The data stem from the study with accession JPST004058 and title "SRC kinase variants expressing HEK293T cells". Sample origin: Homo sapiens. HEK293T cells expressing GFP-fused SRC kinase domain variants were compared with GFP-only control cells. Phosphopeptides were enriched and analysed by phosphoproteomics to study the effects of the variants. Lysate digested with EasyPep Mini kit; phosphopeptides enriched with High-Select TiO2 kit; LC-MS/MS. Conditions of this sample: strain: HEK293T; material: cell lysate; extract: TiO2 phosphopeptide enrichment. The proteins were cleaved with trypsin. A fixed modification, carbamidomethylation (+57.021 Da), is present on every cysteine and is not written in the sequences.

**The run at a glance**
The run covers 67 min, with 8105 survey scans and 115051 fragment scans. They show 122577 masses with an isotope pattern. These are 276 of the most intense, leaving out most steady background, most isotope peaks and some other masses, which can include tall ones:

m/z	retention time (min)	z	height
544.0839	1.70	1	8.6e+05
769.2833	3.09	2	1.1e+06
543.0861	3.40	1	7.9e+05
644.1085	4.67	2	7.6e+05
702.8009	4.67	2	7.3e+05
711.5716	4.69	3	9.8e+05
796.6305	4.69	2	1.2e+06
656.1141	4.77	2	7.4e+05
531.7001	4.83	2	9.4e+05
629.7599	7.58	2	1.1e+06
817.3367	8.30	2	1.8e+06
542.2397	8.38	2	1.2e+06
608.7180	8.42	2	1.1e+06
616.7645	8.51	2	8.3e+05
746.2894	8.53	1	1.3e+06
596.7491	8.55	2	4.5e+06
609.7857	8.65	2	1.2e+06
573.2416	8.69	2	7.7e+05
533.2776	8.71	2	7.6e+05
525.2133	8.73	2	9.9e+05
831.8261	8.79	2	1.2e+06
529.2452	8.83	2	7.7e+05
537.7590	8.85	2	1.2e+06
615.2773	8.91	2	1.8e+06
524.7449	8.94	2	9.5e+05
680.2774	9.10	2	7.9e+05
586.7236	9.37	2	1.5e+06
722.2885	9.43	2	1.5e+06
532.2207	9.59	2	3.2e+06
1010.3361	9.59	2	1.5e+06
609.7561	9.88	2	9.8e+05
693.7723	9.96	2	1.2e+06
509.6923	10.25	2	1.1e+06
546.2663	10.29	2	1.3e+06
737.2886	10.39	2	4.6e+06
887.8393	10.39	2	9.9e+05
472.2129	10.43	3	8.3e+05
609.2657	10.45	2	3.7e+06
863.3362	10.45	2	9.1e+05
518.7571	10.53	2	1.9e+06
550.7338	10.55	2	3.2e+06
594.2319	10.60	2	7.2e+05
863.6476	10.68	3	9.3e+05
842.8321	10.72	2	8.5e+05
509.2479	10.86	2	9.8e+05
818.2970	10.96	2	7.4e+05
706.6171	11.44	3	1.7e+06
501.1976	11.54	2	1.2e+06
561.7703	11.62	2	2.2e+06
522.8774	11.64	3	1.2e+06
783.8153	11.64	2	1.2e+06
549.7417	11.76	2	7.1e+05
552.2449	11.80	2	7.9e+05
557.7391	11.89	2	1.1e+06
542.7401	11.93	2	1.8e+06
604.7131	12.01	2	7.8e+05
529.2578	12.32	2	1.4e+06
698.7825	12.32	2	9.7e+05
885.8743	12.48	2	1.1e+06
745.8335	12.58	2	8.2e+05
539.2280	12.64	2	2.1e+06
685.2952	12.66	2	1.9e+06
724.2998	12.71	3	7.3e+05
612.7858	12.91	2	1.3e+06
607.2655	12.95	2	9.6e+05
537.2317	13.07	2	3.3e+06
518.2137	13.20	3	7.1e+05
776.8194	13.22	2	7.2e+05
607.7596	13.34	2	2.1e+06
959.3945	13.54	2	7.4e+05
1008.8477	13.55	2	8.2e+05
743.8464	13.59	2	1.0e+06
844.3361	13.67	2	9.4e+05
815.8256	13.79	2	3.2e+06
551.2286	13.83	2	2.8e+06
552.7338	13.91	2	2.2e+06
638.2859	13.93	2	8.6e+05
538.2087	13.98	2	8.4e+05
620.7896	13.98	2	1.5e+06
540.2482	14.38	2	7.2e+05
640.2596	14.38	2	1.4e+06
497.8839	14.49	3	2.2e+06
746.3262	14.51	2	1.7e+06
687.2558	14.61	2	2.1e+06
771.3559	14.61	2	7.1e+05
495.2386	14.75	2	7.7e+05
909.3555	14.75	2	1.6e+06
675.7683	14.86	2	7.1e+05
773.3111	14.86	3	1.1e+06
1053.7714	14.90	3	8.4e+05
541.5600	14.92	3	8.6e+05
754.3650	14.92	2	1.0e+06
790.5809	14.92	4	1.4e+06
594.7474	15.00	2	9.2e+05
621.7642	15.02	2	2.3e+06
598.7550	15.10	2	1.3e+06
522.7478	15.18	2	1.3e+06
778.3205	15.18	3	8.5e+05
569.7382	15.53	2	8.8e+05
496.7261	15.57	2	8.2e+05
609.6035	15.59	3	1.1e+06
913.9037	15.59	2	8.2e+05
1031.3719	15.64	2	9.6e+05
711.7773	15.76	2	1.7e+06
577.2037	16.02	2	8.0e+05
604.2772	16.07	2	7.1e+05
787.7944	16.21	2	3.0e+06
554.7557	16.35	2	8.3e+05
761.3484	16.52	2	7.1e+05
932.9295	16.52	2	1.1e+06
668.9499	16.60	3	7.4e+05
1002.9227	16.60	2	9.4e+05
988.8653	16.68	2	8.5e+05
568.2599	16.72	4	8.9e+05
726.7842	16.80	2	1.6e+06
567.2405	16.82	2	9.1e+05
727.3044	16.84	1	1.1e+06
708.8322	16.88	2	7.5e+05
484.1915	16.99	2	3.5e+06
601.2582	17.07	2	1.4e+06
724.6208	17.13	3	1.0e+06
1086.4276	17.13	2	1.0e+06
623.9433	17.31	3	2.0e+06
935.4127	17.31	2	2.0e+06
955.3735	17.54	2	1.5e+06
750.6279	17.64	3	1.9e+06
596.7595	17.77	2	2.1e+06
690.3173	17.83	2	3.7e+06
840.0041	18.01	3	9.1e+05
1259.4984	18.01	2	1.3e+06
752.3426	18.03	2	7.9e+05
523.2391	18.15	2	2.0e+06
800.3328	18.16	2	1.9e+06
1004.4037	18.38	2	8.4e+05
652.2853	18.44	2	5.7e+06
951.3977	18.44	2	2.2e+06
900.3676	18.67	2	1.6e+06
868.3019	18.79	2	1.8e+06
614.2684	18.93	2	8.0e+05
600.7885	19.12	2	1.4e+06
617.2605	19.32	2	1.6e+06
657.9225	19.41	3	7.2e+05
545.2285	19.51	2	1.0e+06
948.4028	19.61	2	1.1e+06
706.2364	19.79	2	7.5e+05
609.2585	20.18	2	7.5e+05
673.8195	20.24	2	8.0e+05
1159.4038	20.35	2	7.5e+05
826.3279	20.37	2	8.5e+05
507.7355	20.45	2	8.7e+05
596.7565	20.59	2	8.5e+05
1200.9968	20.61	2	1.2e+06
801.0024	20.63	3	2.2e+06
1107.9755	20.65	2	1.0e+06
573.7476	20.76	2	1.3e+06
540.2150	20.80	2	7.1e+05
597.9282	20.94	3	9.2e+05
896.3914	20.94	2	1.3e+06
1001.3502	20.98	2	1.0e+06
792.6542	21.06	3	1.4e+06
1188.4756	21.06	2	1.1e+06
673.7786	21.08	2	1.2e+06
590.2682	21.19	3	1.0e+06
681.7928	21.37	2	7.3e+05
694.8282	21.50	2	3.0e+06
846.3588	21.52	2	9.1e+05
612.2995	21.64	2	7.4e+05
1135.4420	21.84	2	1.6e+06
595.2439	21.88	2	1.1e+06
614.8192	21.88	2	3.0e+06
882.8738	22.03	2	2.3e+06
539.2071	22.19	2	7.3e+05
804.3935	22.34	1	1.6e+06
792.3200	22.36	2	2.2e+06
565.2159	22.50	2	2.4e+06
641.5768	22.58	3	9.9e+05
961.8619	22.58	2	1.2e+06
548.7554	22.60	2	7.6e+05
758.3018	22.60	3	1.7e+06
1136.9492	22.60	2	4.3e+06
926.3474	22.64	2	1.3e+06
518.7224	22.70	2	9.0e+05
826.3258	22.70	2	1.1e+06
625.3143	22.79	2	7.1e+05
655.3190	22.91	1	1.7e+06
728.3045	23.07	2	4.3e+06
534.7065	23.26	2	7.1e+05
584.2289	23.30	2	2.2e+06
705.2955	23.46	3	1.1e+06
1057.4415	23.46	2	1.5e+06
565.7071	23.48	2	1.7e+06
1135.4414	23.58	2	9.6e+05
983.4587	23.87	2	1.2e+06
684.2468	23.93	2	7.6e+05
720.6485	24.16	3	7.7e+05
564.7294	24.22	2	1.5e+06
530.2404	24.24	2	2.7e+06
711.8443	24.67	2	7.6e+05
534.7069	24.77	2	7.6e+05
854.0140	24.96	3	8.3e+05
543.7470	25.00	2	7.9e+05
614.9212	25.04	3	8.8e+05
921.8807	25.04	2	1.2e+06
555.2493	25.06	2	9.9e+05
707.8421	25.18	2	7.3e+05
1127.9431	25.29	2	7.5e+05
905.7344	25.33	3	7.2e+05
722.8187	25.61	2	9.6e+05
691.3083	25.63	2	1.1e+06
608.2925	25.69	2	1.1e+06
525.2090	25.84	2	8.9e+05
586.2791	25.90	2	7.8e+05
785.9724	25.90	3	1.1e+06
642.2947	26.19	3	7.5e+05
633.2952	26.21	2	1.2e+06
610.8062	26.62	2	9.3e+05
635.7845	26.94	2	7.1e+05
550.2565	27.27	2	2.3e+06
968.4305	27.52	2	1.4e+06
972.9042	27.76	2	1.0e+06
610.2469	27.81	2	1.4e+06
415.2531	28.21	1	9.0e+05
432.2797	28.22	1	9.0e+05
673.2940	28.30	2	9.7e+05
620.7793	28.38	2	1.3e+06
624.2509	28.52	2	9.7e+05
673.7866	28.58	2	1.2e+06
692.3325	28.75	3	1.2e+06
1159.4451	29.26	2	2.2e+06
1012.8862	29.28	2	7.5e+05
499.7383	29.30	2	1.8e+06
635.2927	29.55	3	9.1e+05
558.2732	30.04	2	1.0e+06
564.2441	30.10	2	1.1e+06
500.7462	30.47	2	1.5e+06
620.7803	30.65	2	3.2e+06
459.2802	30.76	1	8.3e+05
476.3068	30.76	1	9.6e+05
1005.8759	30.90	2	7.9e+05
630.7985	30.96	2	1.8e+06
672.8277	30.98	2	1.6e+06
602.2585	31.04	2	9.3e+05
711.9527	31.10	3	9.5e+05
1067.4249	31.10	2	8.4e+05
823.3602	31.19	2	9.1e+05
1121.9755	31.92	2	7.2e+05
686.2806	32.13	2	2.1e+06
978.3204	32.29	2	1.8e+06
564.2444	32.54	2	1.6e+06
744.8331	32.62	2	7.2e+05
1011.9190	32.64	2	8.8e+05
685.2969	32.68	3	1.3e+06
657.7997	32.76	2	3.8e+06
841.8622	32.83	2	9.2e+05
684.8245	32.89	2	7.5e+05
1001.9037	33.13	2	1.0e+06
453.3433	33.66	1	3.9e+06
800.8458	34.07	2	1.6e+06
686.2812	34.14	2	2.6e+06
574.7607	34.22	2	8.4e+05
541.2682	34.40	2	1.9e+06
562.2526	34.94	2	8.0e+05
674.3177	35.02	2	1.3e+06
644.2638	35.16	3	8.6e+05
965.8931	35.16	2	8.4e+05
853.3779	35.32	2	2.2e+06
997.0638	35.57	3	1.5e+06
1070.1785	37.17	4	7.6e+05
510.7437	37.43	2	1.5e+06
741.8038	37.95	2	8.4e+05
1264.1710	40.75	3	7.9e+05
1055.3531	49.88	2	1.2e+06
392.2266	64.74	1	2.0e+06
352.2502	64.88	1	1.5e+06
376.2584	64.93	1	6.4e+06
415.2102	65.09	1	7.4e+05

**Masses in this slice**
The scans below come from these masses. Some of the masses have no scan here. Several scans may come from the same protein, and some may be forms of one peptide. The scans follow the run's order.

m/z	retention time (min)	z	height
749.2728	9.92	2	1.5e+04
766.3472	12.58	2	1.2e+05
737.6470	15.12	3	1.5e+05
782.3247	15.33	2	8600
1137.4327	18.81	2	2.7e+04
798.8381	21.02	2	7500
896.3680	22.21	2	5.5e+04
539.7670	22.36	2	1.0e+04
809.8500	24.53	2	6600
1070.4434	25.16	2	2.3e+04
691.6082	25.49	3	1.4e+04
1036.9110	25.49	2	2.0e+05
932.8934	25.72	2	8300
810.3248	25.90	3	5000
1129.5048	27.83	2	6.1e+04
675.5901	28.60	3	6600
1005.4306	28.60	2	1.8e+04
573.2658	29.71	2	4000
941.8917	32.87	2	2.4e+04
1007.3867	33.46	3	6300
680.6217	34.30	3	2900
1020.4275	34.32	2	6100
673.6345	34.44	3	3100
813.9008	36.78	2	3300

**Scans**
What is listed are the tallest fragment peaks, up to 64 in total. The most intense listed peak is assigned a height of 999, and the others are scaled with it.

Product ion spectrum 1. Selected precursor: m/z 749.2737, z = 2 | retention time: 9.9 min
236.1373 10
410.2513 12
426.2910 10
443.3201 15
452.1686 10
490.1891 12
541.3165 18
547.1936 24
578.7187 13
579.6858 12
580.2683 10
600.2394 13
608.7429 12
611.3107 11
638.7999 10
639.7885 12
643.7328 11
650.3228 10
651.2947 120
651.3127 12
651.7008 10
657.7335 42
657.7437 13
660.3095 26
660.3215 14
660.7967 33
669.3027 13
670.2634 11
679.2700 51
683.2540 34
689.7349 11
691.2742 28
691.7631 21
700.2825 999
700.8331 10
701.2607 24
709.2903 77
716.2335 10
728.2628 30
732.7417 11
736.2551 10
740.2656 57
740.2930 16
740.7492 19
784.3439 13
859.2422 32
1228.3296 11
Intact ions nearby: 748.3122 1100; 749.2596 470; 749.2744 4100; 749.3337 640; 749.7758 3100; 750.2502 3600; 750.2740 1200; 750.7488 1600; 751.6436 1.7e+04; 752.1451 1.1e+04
Best hit: LRRDY[Phospho]S[Phospho]Y[Phospho]ER
ID confidence: favoured
Competing matches: none in contention
From: Protein PRRC2A (PRRC2A, P48634), if the peptide is right
Labelled peaks: b3 (426.29), b4 (541.32), y8-H3PO4^2 (643.73), parent-H3PO4^2 (700.28), parent-H2O^2 (740.27), parent-NH3^2 (740.75), b5 (784.34), y5-H3PO4 (859.24), y7 (1228.33)

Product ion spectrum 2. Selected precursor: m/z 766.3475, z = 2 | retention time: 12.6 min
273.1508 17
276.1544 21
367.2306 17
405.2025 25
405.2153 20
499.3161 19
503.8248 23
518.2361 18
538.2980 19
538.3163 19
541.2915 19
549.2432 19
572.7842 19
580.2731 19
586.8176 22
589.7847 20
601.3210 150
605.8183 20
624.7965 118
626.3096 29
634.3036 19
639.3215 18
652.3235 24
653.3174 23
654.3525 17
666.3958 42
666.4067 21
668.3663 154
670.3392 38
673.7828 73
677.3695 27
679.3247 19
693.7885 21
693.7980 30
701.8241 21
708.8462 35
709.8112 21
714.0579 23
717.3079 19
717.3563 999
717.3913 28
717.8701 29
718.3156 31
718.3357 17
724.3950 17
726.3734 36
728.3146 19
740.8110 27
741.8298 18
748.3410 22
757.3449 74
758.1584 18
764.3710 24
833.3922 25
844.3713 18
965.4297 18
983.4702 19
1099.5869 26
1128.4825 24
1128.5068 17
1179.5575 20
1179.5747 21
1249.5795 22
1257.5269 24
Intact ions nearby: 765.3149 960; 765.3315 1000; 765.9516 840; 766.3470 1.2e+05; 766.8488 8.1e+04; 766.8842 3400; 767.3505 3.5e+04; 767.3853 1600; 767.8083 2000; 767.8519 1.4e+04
Best hit: GKS[Phospho]PVSKS[Phospho]PVEEK
ID confidence: secure
Competing matches: none in contention
From: Neurofilament medium polypeptide (NEFM, P07197)
Labelled peaks: y2 (276.15), y3 (405.20), b6-H3PO4 (538.30), y10-H3PO4^2 (541.29), b5 (549.24), y5 (601.32), y11-H3PO4^2 (624.80), b7-H3PO4 (666.40), y6-H3PO4 (670.34), y11^2 (673.78), parent-H3PO4^2 (717.36), parent-H2O^2 (757.34), b7 (764.37), b8-H3PO4 (833.39), y8-H2O (965.43), y10 (1179.56)

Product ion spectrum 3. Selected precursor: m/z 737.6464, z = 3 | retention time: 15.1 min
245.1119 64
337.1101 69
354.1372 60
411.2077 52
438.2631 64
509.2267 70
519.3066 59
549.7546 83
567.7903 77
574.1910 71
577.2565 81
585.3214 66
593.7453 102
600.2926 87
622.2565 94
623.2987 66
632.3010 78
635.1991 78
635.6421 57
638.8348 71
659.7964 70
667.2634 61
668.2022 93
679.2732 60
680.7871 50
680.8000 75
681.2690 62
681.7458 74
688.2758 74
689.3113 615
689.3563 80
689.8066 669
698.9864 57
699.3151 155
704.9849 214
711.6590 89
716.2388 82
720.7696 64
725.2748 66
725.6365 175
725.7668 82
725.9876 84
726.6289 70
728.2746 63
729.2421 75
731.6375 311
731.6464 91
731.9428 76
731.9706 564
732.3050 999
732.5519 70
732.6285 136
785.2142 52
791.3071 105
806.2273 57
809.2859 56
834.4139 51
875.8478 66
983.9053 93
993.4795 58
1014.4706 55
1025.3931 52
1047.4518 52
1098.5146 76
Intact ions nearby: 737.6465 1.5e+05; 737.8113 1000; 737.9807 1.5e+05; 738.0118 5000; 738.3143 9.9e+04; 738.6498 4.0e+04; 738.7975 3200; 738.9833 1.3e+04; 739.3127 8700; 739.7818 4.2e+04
Best hit: QRGSETGS[Phospho]ETHESDLAPSDK
ID confidence: outside chance
Competing matches: QRGS[Phospho]ETGSETHESDLAPSDK, outside chance; QRGSETGSET[Phospho]HESDLAPSDK, outside chance
The fragments leave the site open.
From: Protein PRRC2A (PRRC2A, P48634), if the peptide is right
Labelled peaks, assuming the first: y2-NH3 (245.11), b4-H2O (411.21), y10^2 (549.75), b12-H2O^2 (681.27), b12-NH3^2 (681.75), b7-NH3 (699.32), parent-H3PO4^3 (704.98), b13-NH3^2 (725.27), parent-H2O^3 (731.64), parent-NH3^3 (731.97), parent-NH3^3 M+1 (732.31), b14^2 (791.31), b19-H3PO4^2 (983.91), y10 (1098.51)

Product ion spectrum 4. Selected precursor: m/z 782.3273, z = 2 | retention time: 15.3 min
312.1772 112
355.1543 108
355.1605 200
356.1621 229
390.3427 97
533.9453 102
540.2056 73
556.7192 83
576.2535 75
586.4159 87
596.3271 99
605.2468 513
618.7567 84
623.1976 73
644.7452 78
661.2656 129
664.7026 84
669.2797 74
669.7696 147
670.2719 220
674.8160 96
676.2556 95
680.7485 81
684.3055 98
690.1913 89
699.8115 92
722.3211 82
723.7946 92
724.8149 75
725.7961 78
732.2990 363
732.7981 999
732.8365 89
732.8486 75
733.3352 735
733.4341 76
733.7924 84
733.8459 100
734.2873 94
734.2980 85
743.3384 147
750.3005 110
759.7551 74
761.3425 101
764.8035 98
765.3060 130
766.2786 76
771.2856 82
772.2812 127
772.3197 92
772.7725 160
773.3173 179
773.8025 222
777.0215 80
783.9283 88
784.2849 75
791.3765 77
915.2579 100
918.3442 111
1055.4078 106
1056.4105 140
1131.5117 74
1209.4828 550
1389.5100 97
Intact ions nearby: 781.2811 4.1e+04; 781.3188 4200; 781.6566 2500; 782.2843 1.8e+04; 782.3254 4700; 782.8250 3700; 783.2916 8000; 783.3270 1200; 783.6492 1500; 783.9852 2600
Best hit: PQEPGHFY[Phospho]SEHR
ID confidence: secure
Competing matches: none in contention
From: Angiomotin (AMOT, Q4VCS5)
Labelled peaks: y2 (312.18), b3 (355.16), y8^2 (556.72), y9^2 (605.25), y10-NH3^2 (661.27), y10^2 (669.77), y10^2 M+1 (670.27), parent-H3PO4^2 (733.34), y11^2 (733.79), y11^2 M+1 (734.29), y11^2 M+1 (734.30), y5 (771.29), parent-H2O^2 (773.32), parent-NH3^2 (773.80), y6 (918.34), y7 (1055.41), y9 (1209.48), b11 (1389.51)

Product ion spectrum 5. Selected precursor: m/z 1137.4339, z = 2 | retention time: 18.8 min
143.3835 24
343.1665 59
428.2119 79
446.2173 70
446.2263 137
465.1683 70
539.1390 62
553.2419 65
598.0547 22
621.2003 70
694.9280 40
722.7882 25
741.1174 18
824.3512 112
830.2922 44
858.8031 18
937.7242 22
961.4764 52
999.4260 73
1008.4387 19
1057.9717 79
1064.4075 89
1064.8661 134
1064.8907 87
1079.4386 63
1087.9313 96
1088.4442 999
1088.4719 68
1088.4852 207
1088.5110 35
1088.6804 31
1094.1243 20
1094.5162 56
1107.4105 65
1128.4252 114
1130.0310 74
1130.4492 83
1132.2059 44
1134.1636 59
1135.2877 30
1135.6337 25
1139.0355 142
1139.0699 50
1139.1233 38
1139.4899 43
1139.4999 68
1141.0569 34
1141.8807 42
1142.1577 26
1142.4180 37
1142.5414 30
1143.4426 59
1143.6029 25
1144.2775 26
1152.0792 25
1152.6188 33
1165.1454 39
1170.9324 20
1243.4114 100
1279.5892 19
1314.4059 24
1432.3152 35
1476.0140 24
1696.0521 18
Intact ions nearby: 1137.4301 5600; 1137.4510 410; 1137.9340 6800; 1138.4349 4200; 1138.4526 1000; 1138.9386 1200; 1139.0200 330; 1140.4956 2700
Best hit: [Gln->pyro-Glu]-QRGS[Phospho]ETGSETHES[Phospho]DLAPSDK
ID confidence: outside chance
Competing matches: [Gln->pyro-Glu]-QRGS[Phospho]ETGS[Phospho]ETHESDLAPSDK, outside chance; [Gln->pyro-Glu]-QRGS[Phospho]ETGSET[Phospho]HESDLAPSDK, outside chance
The fragments leave the site open.
From: Protein PRRC2A (PRRC2A, P48634), if the peptide is right
Labelled peaks, assuming the first: y4-H2O (428.21), y4 (446.23), b5 (621.20), parent-H3PO4^2 (1088.44), parent-H2O^2 (1128.43)

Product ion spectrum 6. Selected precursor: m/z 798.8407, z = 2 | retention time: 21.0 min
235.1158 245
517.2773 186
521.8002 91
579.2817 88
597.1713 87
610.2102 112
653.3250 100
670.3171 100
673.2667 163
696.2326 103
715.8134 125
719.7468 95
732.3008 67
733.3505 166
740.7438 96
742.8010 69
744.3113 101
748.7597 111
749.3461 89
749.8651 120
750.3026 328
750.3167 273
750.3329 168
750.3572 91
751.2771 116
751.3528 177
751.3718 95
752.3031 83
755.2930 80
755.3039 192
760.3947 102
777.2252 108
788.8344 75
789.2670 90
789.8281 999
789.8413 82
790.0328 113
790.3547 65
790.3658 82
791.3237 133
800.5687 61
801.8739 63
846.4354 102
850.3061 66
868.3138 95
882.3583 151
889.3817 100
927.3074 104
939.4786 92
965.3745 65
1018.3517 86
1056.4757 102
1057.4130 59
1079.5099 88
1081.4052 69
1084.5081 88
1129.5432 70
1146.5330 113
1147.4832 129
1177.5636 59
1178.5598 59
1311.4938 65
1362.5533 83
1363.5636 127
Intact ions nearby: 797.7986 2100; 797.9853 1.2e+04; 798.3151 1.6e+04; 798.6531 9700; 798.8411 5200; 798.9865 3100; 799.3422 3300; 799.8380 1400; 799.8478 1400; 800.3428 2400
Best hit: PHSEY[Phospho]GLTDNVER
ID confidence: probable
Competing matches: PHS[Phospho]EYGLTDNVER, outside chance
The fragments leave the site open.
From: Protein dpy-30 homolog (DPY30, Q9C005)
Labelled peaks, assuming the first: b2 (235.12), y4 (517.28), internal HSEY[Phospho] (597.17), y11-NH3^2 (673.27), y6 (733.35), y12^2 (750.32), parent-H2O^2 (789.83), y7 (846.44), b8 (965.37), y11 (1362.55), y11 M+1 (1363.56)

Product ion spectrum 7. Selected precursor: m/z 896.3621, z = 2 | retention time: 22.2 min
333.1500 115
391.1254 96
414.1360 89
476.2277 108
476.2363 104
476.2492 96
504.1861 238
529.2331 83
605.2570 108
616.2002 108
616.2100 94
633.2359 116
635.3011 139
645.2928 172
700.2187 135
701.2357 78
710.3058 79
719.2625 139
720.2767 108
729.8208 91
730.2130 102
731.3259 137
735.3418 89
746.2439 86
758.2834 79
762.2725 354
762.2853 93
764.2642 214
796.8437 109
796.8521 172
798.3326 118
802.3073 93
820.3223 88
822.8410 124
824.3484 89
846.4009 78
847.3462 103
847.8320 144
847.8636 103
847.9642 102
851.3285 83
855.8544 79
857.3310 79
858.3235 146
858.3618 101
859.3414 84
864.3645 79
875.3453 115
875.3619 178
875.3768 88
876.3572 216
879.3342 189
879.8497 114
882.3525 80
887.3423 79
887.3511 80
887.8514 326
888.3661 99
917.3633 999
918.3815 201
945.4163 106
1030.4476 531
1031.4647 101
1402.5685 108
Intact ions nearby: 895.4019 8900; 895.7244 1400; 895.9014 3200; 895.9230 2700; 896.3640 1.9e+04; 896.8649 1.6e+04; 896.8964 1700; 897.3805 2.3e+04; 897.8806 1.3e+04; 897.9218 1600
Best hit: M[Oxidation]QNNEELPTY[Phospho]EEAK
ID confidence: secure
Competing matches: none in contention
From: Angiomotin (AMOT, Q4VCS5)
Labelled peaks: y4 (476.24), b4 (504.19), b5-NH3 (616.20), b5 (633.24), internal PTY[Phospho]EE (700.22), y5 (719.26), b6 (762.27), y6-H2O (802.31), y13^2 (822.84), b7-NH3 (858.32), parent-CH4SO^2 (864.36), b7 (875.36), parent-H2O^2 (887.35), parent-NH3^2 (887.85), y7 (917.36), y8 (1030.45), y11 (1402.57)

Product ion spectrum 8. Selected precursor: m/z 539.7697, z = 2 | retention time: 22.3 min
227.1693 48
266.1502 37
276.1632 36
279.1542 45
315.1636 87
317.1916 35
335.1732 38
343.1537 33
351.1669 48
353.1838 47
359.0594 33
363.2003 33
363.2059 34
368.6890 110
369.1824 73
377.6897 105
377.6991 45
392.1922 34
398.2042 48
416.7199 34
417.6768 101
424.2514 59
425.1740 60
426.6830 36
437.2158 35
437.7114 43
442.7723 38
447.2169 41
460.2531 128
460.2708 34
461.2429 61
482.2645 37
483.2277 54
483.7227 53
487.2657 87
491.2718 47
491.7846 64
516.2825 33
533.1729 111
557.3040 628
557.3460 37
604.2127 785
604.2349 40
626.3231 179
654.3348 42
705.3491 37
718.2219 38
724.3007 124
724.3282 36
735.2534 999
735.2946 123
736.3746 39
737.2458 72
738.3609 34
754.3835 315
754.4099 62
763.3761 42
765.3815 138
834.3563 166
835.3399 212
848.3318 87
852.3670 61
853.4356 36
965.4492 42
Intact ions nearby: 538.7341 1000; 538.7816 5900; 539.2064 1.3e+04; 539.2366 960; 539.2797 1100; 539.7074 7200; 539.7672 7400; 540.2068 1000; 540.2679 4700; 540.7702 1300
Best hit: LLQS[Phospho]PPSTR
ID confidence: secure
Competing matches: none in contention
From: Angiomotin (AMOT, Q4VCS5)
Labelled peaks: y2 (276.16), y5^2 (279.15), y3 (363.20), y7-H3PO4^2 (377.70), y7-H2O^2 (417.68), b4-H3PO4 (424.25), y7^2 (426.68), y4 (460.25), y8^2 (483.23), y5 (557.30), y6-H3PO4 (626.32), y6 (724.30), y7-H3PO4 (754.38), y7-H2O (834.36), y7-NH3 (835.34), y7 (852.37), y8 (965.45)

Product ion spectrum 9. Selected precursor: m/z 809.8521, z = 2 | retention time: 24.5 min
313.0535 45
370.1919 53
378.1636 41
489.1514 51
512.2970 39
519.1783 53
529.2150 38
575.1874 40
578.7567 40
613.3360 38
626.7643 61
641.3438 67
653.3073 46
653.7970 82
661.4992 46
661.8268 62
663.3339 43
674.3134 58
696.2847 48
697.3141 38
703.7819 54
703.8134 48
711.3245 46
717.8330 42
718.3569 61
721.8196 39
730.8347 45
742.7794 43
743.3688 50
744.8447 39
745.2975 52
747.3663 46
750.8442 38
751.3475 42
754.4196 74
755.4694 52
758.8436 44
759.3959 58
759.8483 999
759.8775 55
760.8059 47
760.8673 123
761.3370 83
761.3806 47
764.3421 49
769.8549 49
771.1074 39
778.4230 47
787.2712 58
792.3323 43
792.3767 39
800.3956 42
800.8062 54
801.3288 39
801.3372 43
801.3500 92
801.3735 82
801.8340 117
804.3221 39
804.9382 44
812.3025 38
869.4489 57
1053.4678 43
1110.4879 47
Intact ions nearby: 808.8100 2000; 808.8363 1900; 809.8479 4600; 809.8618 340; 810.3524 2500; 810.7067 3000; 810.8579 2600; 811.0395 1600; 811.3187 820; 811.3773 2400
Best hit: NLRQELEGCY[Phospho]EK
ID confidence: probable
Competing matches: none in contention
From: Angiomotin (AMOT, Q4VCS5)
Labelled peaks: b4 (512.30), y3 (519.18), b5 (641.34), y10^2 (696.28), b6 (754.42), parent-H3PO4^2 (760.87), parent-NH3^2 (801.34)

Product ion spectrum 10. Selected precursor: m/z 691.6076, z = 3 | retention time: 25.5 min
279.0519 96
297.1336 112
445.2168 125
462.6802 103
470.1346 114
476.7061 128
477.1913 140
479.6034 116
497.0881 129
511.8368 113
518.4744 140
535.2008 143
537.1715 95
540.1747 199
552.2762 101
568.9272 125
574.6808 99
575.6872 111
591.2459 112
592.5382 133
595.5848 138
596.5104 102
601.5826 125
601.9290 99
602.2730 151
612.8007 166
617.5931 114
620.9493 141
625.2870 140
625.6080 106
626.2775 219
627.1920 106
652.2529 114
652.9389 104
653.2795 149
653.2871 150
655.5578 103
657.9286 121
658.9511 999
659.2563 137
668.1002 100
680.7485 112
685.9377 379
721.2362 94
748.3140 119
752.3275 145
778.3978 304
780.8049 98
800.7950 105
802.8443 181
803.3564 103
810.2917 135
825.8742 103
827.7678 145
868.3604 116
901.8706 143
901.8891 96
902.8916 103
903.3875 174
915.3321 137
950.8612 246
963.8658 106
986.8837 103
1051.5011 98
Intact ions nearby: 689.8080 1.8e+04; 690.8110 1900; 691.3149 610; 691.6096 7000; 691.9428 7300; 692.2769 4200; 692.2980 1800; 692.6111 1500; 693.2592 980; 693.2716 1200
Best hit: TAS[Phospho]ETRS[Phospho]EGSEYEEIPK
ID confidence: favoured
Competing matches: TAS[Phospho]ET[Phospho]RSEGSEYEEIPK, outside chance; TASET[Phospho]RS[Phospho]EGSEYEEIPK, outside chance
The fragments leave the site open.
From: Protein PRRC2A (PRRC2A, P48634)
Labelled peaks, assuming the first: y7-H2O^2 (445.22), b8-H3PO4^2 (462.68), b9^2 (540.17), b10-H2O^2 (574.68), y11-H3PO4^2 (625.29), y16^3 (657.93), parent-H3PO4^3 (658.95), b12-H3PO4^2 (680.75), parent-NH3^3 (685.94), b12-NH3^2 (721.24), y12^2 (752.33), y6 (778.40), y13^2 (802.84), y15-H3PO4^2 (901.87), b15^2 (915.33), y15^2 (950.86), b16^2 (963.87), y9 (1051.50)

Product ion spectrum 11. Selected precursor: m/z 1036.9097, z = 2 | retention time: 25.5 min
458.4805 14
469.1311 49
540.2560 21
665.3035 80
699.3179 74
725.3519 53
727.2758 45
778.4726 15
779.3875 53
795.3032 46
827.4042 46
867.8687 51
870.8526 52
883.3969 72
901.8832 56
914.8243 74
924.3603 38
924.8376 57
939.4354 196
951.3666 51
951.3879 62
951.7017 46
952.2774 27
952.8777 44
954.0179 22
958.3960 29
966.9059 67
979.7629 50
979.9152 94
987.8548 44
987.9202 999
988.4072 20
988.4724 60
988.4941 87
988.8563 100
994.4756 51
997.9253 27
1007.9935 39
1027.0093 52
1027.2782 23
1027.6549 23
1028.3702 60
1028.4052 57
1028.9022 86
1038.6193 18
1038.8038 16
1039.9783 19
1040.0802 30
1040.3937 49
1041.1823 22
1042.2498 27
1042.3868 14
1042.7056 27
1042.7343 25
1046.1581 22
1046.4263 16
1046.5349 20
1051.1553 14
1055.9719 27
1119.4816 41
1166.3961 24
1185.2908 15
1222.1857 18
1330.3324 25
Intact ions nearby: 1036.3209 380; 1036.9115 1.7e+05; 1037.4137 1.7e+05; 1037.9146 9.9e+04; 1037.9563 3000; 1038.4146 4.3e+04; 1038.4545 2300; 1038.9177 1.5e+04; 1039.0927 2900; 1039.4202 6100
Best hit: TAS[Phospho]ETRS[Phospho]EGSEYEEIPK
ID confidence: uncertain
Competing matches: TASET[Phospho]RS[Phospho]EGSEYEEIPK, outside chance; T[Phospho]ASETRS[Phospho]EGSEYEEIPK, outside chance; TAS[Phospho]ET[Phospho]RSEGSEYEEIPK, outside chance
The fragments leave the site open.
From: Protein PRRC2A (PRRC2A, P48634), if the peptide is right
Labelled peaks, assuming the first: b4 (469.13), b7-H3PO4 (795.30), y15-H3PO4^2 (901.88), b8-H3PO4 (924.36), parent-H3PO4^2 (987.92), y8 (994.48), parent-NH3^2 (1028.41), parent-NH3^2 M+1 (1028.90), b10 (1166.40)

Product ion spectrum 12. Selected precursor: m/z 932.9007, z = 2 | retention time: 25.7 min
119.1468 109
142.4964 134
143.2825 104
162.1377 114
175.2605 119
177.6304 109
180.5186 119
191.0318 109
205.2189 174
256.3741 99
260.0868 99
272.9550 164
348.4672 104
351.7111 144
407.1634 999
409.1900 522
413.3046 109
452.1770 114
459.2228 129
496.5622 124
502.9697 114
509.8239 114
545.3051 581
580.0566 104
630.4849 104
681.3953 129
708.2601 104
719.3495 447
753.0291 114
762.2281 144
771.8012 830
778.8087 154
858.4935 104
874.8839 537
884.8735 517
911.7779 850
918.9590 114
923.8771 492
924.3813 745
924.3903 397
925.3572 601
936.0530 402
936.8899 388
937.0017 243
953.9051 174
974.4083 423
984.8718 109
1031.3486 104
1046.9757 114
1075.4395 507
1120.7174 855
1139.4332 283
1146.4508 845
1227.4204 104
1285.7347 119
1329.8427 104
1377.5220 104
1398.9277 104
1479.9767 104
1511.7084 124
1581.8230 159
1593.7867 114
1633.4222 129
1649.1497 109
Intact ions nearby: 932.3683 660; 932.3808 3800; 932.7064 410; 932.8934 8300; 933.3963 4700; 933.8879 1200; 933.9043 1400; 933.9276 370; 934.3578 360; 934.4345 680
Best hit: [Gln->pyro-Glu]-QASHAQLGDAY[Phospho]DQEIR
ID confidence: probable
Competing matches: none in contention
From: Neurofilament medium polypeptide (NEFM, P07197)
Labelled peaks: b4 (407.16), y4 (545.31), b7 (719.35), parent-NH3^2 (924.38), y7 (974.41), y9 (1146.45)

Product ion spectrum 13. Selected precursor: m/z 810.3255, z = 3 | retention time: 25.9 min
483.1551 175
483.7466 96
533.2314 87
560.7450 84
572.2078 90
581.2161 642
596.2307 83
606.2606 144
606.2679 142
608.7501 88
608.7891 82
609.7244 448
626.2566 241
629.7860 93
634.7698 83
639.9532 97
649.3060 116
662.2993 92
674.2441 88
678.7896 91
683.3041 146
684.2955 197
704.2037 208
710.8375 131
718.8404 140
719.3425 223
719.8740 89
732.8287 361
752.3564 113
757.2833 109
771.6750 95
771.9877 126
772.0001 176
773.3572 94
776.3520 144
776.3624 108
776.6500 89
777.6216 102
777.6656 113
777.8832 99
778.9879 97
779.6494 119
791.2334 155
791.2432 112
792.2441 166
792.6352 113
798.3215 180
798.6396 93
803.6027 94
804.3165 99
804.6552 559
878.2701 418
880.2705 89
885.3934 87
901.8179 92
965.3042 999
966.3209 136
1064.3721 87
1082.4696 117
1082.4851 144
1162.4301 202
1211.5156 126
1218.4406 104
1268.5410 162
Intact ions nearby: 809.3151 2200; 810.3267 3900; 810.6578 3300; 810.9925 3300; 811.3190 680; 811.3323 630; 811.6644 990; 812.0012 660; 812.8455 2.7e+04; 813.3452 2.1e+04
Best hit: DLLHSEGSENEGPVSSSSS[Phospho]DCR
ID confidence: uncertain
Competing matches: DLLHSEGSENEGPVSSSS[Phospho]SDCR, outside chance
The fragments leave the site open.
From: Serine/threonine-protein phosphatase 4 regulatory subunit 2 (PPP4R2, Q9NY27)
Labelled peaks, assuming the first: y8^2 (483.16), b10-NH3^2 (533.23), y11-H3PO4^2 (560.75), y10-H2O^2 (572.21), y10^2 (581.22), b11^2 (606.26), y11^2 (609.72), b12-NH3^2 (626.26), b12^2 (634.77), y12^2 (674.24), b13^2 (683.30), y5 (704.20), b14^2 (732.83), b7 (752.36), b15^2 (776.35), parent-H3PO4^3 (777.67), y6 (791.24), parent-H2O^3 (804.32), parent-NH3^3 (804.66), y7 (878.27), y8 (965.30), y9 (1064.37), b10 (1082.47), b11 (1211.52), y11 (1218.44), b12 (1268.54)

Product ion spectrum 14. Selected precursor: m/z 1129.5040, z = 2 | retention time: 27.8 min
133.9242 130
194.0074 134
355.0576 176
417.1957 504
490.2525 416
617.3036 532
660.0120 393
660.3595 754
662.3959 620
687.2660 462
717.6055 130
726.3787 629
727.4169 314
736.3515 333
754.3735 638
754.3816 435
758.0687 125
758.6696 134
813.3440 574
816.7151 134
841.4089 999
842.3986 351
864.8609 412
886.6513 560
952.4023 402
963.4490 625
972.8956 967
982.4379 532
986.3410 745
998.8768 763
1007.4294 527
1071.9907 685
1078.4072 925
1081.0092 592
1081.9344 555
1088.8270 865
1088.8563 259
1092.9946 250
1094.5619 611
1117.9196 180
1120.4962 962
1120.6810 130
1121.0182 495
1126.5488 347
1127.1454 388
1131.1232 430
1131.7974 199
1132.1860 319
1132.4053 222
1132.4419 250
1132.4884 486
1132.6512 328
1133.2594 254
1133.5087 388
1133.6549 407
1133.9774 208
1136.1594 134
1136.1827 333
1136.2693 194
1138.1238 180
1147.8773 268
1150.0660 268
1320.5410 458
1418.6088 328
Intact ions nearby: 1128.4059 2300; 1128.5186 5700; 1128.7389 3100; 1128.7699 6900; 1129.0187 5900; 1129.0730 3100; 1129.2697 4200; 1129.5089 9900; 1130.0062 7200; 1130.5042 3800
Best hit: DTTVISHSPNTSY[Phospho]DTALEAR
ID confidence: favoured
Competing matches: DTTVISHS[Phospho]PNTSYDTALEAR, outside chance; DTTVISHSPNTS[Phospho]YDTALEAR, outside chance
The fragments leave the site open.
From: Angiomotin (AMOT, Q4VCS5)
Labelled peaks, assuming the first: b4 (417.20), b6 (617.30), y6 (660.36), a7 (726.38), b7-H2O (736.35), b7 (754.37), b8 (841.41), y15^2 (864.86), y19^2 (1071.99), parent-H2O^2 (1120.50), y11 (1320.54)

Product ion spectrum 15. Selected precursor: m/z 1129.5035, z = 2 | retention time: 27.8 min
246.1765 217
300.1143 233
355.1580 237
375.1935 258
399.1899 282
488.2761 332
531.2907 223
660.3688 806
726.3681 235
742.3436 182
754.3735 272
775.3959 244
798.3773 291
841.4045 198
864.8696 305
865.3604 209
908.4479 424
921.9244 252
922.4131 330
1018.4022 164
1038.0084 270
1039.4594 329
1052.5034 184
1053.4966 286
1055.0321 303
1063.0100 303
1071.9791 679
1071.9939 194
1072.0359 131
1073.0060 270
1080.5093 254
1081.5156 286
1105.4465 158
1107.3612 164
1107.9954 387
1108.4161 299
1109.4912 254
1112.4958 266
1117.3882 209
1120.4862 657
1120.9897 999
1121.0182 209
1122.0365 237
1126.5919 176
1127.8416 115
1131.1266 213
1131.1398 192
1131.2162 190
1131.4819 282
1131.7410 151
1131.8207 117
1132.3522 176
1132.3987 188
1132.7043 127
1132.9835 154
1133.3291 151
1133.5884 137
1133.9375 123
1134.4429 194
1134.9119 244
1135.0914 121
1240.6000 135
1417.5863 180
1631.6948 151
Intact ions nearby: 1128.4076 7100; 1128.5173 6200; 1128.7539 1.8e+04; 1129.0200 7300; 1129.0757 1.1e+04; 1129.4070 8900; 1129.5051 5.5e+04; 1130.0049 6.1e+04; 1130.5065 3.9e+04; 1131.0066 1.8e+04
Best hit: DTTVISHSPNTSY[Phospho]DTALEAR
ID confidence: favoured
Competing matches: DTTVISHSPNTS[Phospho]YDTALEAR, outside chance
The fragments leave the site open.
From: Angiomotin (AMOT, Q4VCS5)
Labelled peaks, assuming the first: b3-H2O (300.11), y3 (375.19), b4-H2O (399.19), y4 (488.28), y6 (660.37), b7 (754.37), y7 (775.40), b8 (841.40), y15^2 (864.87), b10 (1052.50), y19^2 (1071.99), parent-H3PO4^2 (1080.51), y9 (1105.45), parent-H2O^2 (1120.49), parent-NH3^2 (1120.99), b12 (1240.60), y12 (1417.59)

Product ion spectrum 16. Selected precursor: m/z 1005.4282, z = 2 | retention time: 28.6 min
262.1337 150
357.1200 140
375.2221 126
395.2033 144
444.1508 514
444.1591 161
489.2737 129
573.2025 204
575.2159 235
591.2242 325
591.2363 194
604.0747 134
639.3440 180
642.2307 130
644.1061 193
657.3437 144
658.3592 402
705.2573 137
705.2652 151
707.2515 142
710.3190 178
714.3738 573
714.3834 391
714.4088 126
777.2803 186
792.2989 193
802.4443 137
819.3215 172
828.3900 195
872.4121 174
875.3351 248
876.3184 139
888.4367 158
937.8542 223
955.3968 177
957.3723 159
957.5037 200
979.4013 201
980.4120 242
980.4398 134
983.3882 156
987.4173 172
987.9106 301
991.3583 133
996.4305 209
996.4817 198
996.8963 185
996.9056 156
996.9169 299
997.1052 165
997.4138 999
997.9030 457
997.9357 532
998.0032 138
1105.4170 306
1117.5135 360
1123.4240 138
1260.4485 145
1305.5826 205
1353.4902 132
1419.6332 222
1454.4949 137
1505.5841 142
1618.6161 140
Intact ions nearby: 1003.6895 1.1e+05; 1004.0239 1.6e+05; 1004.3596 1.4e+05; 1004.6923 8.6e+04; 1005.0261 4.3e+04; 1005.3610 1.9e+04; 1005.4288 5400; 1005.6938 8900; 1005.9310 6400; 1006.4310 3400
Best hit: IY[Phospho]SFNSTNDSSGPANLDK
ID confidence: secure
Competing matches: none in contention
From: ATP-dependent RNA helicase DHX29 (DHX29, Q7Z478)
Labelled peaks: b2 (357.12), y3 (375.22), b3 (444.15), y4 (489.27), b4-H2O (573.20), b4 (591.22), y6-H2O (639.34), y6 (657.34), b5 (705.27), y14^2 (710.32), y7 (714.37), b6 (792.30), b7-H2O (875.34), b7-NH3 (876.32), y9 (888.44), parent-H2O^2 (996.43), parent-NH3^2 (996.92), y11 (1117.51), y13 (1305.58), b12 (1353.49), y14 (1419.63), b15-NH3 (1618.62)

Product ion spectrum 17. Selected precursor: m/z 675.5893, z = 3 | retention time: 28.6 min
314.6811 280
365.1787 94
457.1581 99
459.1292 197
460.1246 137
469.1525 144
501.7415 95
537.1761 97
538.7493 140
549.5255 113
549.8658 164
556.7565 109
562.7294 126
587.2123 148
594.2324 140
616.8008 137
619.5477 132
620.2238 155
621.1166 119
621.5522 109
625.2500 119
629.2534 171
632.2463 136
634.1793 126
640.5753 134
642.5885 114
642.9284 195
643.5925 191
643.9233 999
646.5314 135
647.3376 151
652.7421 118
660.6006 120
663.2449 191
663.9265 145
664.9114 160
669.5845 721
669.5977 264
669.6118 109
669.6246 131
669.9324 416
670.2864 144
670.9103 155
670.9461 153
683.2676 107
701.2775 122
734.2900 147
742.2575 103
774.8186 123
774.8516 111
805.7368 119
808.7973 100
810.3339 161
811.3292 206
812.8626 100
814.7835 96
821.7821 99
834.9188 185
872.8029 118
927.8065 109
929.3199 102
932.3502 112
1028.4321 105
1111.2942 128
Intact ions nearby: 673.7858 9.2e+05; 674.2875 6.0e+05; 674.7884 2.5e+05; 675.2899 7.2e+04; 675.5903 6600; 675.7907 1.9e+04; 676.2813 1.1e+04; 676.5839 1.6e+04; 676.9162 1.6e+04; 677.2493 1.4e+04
Best hit: unidentified

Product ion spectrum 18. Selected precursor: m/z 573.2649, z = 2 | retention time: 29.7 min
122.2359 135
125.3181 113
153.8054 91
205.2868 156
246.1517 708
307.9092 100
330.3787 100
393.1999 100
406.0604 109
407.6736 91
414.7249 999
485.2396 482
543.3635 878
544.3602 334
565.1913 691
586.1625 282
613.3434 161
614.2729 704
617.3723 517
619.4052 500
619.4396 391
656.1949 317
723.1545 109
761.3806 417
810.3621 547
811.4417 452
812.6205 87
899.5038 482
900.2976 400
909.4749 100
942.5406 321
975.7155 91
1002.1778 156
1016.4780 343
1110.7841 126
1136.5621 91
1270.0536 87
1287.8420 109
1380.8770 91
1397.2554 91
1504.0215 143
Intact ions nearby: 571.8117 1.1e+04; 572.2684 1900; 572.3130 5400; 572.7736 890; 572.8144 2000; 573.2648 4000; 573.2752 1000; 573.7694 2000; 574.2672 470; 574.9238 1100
Best hit: ETY[Phospho]EALLAR
ID confidence: favoured
Competing matches: ET[Phospho]YEALLAR, outside chance
The fragments leave the site open.
From: Structural maintenance of chromosomes protein 2 (SMC2, O95347)
Labelled peaks, assuming the first: y2 (246.15), y5 (543.36), b5-H2O (656.19), y8 (1016.48)

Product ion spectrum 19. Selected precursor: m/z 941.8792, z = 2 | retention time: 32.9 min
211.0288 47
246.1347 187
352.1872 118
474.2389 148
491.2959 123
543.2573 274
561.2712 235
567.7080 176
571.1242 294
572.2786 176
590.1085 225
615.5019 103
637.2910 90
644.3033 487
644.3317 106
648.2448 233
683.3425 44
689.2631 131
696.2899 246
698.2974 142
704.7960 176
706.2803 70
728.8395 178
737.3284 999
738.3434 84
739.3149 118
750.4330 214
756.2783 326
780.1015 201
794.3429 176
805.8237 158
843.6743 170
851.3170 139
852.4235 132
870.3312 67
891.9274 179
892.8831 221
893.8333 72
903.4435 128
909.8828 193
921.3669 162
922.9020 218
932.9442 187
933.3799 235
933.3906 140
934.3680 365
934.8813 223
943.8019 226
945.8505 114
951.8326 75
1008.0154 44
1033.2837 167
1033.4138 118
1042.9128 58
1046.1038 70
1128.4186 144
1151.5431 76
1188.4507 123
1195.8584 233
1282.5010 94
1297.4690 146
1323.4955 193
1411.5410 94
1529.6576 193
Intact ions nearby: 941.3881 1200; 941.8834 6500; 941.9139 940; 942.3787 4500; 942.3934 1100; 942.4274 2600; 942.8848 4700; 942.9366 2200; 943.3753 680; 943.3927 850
Best hit: MNGVM[Oxidation]FPGNSPSY[Phospho]TER
ID confidence: uncertain
Competing matches: M[Oxidation]NGVMFPGNSPSY[Phospho]TER, outside chance
The fragments leave the site open.
From: Serine/threonine-protein phosphatase 4 regulatory subunit 2 (PPP4R2, Q9NY27), if the peptide is right
Labelled peaks, assuming the first: y4 (648.24), b6 (696.29), parent-H3PO4^2 (892.88), parent-CH4SO^2 (909.88), parent-NH3^2 (933.38), y8 (1033.41)

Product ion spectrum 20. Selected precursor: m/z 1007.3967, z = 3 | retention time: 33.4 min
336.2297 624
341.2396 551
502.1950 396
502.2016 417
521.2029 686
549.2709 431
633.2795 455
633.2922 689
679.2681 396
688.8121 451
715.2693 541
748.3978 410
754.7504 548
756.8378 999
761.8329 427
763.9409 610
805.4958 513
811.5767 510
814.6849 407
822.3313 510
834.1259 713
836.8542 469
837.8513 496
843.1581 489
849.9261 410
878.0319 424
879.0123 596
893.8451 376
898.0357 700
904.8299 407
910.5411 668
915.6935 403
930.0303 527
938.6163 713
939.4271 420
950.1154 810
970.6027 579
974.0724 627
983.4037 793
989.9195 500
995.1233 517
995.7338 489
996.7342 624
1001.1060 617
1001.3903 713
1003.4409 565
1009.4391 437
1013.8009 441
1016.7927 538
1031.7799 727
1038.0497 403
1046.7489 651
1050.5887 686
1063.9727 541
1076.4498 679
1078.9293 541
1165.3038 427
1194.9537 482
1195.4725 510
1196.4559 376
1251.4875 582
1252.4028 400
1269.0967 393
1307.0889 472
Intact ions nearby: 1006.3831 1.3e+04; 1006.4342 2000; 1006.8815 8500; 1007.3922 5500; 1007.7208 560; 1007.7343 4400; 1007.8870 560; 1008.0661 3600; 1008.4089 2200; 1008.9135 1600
Best hit: EFDQLDQENDDGWAGAHEEVDY[Phospho]TEK
ID confidence: uncertain
Competing matches: none in contention
From: Protein PRRC2A (PRRC2A, P48634), if the peptide is right
Labelled peaks: b4-H2O (502.20), b5 (633.29), y11^2 (679.27), y15^2 (893.85), parent-H2O^3 (1001.39)

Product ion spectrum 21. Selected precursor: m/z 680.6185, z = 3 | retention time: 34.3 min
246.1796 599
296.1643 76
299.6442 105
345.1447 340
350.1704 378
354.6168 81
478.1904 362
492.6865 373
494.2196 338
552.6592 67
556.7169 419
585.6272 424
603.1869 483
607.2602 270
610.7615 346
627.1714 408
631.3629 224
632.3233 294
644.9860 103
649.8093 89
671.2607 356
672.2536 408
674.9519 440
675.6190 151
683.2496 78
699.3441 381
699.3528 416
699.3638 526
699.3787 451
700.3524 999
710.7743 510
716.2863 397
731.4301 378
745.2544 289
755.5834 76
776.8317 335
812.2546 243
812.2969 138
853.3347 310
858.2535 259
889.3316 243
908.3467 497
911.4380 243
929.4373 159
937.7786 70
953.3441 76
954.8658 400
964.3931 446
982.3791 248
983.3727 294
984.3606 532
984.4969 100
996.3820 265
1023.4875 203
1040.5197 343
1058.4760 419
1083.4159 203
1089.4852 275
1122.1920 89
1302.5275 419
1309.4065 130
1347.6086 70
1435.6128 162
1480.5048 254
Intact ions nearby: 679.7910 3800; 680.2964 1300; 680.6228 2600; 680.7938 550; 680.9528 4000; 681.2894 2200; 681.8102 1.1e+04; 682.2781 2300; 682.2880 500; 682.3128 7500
Best hit: IIY[Phospho]HMDEEETPY[Phospho]LVK
ID confidence: secure
Competing matches: none in contention
From: Segment polarity protein dishevelled homolog DVL-1 (DVL1, O14640) (or a close relative)
Labelled peaks: y2 (246.18), b4 (607.26), b10^2 (671.26), parent-NH3^3 (674.95), y5 (699.34), b11-H2O^2 (710.77), y12-H2O^2 (776.83), b6 (853.33), y7-H2O (911.44), y7 (929.44), y14-H2O^2 (954.87), b7 (982.38), y8 (1058.48), y10 (1302.53)

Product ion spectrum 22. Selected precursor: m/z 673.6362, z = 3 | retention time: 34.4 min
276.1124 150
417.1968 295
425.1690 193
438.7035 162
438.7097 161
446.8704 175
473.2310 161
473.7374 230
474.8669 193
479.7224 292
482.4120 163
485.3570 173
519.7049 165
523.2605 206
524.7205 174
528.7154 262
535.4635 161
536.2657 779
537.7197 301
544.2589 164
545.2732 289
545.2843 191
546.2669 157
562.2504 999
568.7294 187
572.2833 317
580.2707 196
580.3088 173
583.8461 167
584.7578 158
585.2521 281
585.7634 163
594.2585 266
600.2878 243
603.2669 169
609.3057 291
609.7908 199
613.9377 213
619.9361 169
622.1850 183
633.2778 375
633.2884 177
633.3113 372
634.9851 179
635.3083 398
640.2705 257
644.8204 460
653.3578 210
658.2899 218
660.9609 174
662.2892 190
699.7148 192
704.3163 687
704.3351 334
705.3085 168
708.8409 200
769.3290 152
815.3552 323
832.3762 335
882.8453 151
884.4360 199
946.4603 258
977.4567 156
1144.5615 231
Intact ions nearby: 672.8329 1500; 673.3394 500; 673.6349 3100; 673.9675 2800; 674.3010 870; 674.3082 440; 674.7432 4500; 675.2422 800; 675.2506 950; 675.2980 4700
Best hit: FSREEFPT[Phospho]LQAAGDQDK
ID confidence: uncertain
Competing matches: FS[Phospho]REEFPTLQAAGDQDK, outside chance
The fragments leave the site open.
From: Protein PRRC2A (PRRC2A, P48634)
Labelled peaks, assuming the first: b7-NH3^2 (438.70), y9^2 (473.23), b8-H2O^2 (528.72), b8^2 (537.72), b9-H3PO4^2 (545.27), y5 (562.25), b9-H2O^2 (585.25), b9^2 (594.26), y11-H2O^2 (603.27), b10-H3PO4^2 (609.31), y6 (633.29), b11-H3PO4^2 (644.82), b10^2 (658.29), internal PT[Phospho]LQAA (662.29), y7 (704.32), b13-H3PO4^2 (708.84), b14^2 (815.36), y8 (832.38)

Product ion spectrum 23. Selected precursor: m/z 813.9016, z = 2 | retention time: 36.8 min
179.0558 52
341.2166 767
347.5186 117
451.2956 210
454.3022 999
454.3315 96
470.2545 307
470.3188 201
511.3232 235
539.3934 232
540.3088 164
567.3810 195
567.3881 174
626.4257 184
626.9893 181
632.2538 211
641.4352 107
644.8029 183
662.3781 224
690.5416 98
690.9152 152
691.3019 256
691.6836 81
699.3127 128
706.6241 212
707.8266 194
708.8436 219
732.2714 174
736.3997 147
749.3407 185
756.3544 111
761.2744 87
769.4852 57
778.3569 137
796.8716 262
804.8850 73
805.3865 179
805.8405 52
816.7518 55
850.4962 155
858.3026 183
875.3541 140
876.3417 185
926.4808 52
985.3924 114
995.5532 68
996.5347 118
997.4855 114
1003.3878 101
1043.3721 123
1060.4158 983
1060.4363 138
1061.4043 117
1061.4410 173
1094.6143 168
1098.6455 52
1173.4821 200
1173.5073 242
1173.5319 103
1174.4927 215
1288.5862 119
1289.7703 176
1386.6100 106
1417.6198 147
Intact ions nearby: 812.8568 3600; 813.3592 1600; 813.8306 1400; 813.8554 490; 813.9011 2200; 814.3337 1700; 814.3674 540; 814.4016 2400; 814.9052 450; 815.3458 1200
Best hit: IVQLLGQNEVDY[Phospho]R
ID confidence: secure
Competing matches: none in contention
From: Uridine-cytidine kinase 2 (UCK2, Q9BZX2)
Labelled peaks: b3 (341.22), b4 (454.30), a5 (539.39), b5 (567.39), y4 (632.25), y11-NH3^2 (699.31), y11^2 (707.83), y5 (761.27), parent-H2O^2 (804.89), parent-NH3^2 (805.39), y6-NH3 (858.30), y7-H2O (985.39), b9 (995.55), y7 (1003.39), y8-NH3 (1043.37), y8 (1060.42), b10 (1094.61), y9 (1173.48), y9 M+1 (1174.49)

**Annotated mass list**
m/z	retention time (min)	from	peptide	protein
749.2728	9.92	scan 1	LRRDY[Phospho]S[Phospho]Y[Phospho]ER (uncertain)	PRRC2A, if the peptide is right
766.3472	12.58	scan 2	GKS[Phospho]PVSKS[Phospho]PVEEK	NEFM
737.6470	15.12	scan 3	QRGSETGS[Phospho]ETHESDLAPSDK (only a guess)	PRRC2A, if the peptide is right
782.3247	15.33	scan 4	PQEPGHFY[Phospho]SEHR	AMOT
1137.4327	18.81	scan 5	[Gln->pyro-Glu]-QRGS[Phospho]ETGSETHES[Phospho]DLAPSDK (only a guess)	PRRC2A, if the peptide is right
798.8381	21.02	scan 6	PHSEY[Phospho]GLTDNVER (site uncertain)	DPY30
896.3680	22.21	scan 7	M[Oxidation]QNNEELPTY[Phospho]EEAK	AMOT
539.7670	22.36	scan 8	LLQS[Phospho]PPSTR	AMOT
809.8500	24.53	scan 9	NLRQELEGCY[Phospho]EK	AMOT
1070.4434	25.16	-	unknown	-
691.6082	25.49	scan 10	TAS[Phospho]ETRS[Phospho]EGSEYEEIPK (site uncertain)	PRRC2A
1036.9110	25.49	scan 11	TAS[Phospho]ETRS[Phospho]EGSEYEEIPK (uncertain)	PRRC2A, if the peptide is right
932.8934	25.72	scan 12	[Gln->pyro-Glu]-QASHAQLGDAY[Phospho]DQEIR	NEFM
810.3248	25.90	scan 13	DLLHSEGSENEGPVSSSSS[Phospho]DCR (site uncertain)	PPP4R2
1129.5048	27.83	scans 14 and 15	DTTVISHSPNTSY[Phospho]DTALEAR (site uncertain)	AMOT
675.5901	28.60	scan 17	unknown	-
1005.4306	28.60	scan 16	IY[Phospho]SFNSTNDSSGPANLDK	DHX29
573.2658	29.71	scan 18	ETY[Phospho]EALLAR (site uncertain)	SMC2
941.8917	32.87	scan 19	MNGVM[Oxidation]FPGNSPSY[Phospho]TER (only a guess)	PPP4R2, if the peptide is right
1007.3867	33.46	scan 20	EFDQLDQENDDGWAGAHEEVDY[Phospho]TEK (uncertain)	PRRC2A, if the peptide is right
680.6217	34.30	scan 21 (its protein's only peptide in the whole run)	IIY[Phospho]HMDEEETPY[Phospho]LVK	DVL1 (or a close relative) (rests on one peptide)
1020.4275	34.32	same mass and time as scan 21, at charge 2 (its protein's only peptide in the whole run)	IIY[Phospho]HMDEEETPY[Phospho]LVK	DVL1 (or a close relative) (rests on one peptide)
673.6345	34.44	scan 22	FSREEFPT[Phospho]LQAAGDQDK (site uncertain)	PRRC2A
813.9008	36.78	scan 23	IVQLLGQNEVDY[Phospho]R	UCK2

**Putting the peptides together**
- Scans 2 and 12: 2 peptides of Neurofilament medium polypeptide (NEFM, P07197). These scans cover residues 140-155 and 665-677 of its 916 residues.
- Scans 4, 7, 8, 9, 14 and 15: 5 peptides of Angiomotin (AMOT, Q4VCS5). These scans cover residues 100-113, 256-267, 322-330, 447-458 and 707-726 of its 1084 residues.
- Scans 10 and 22: 2 peptides of Protein PRRC2A (PRRC2A, P48634). These scans cover residues 165-181 and 1083-1099 of its 2157 residues. Scans 1, 3, 5, 11 and 20 may belong here too.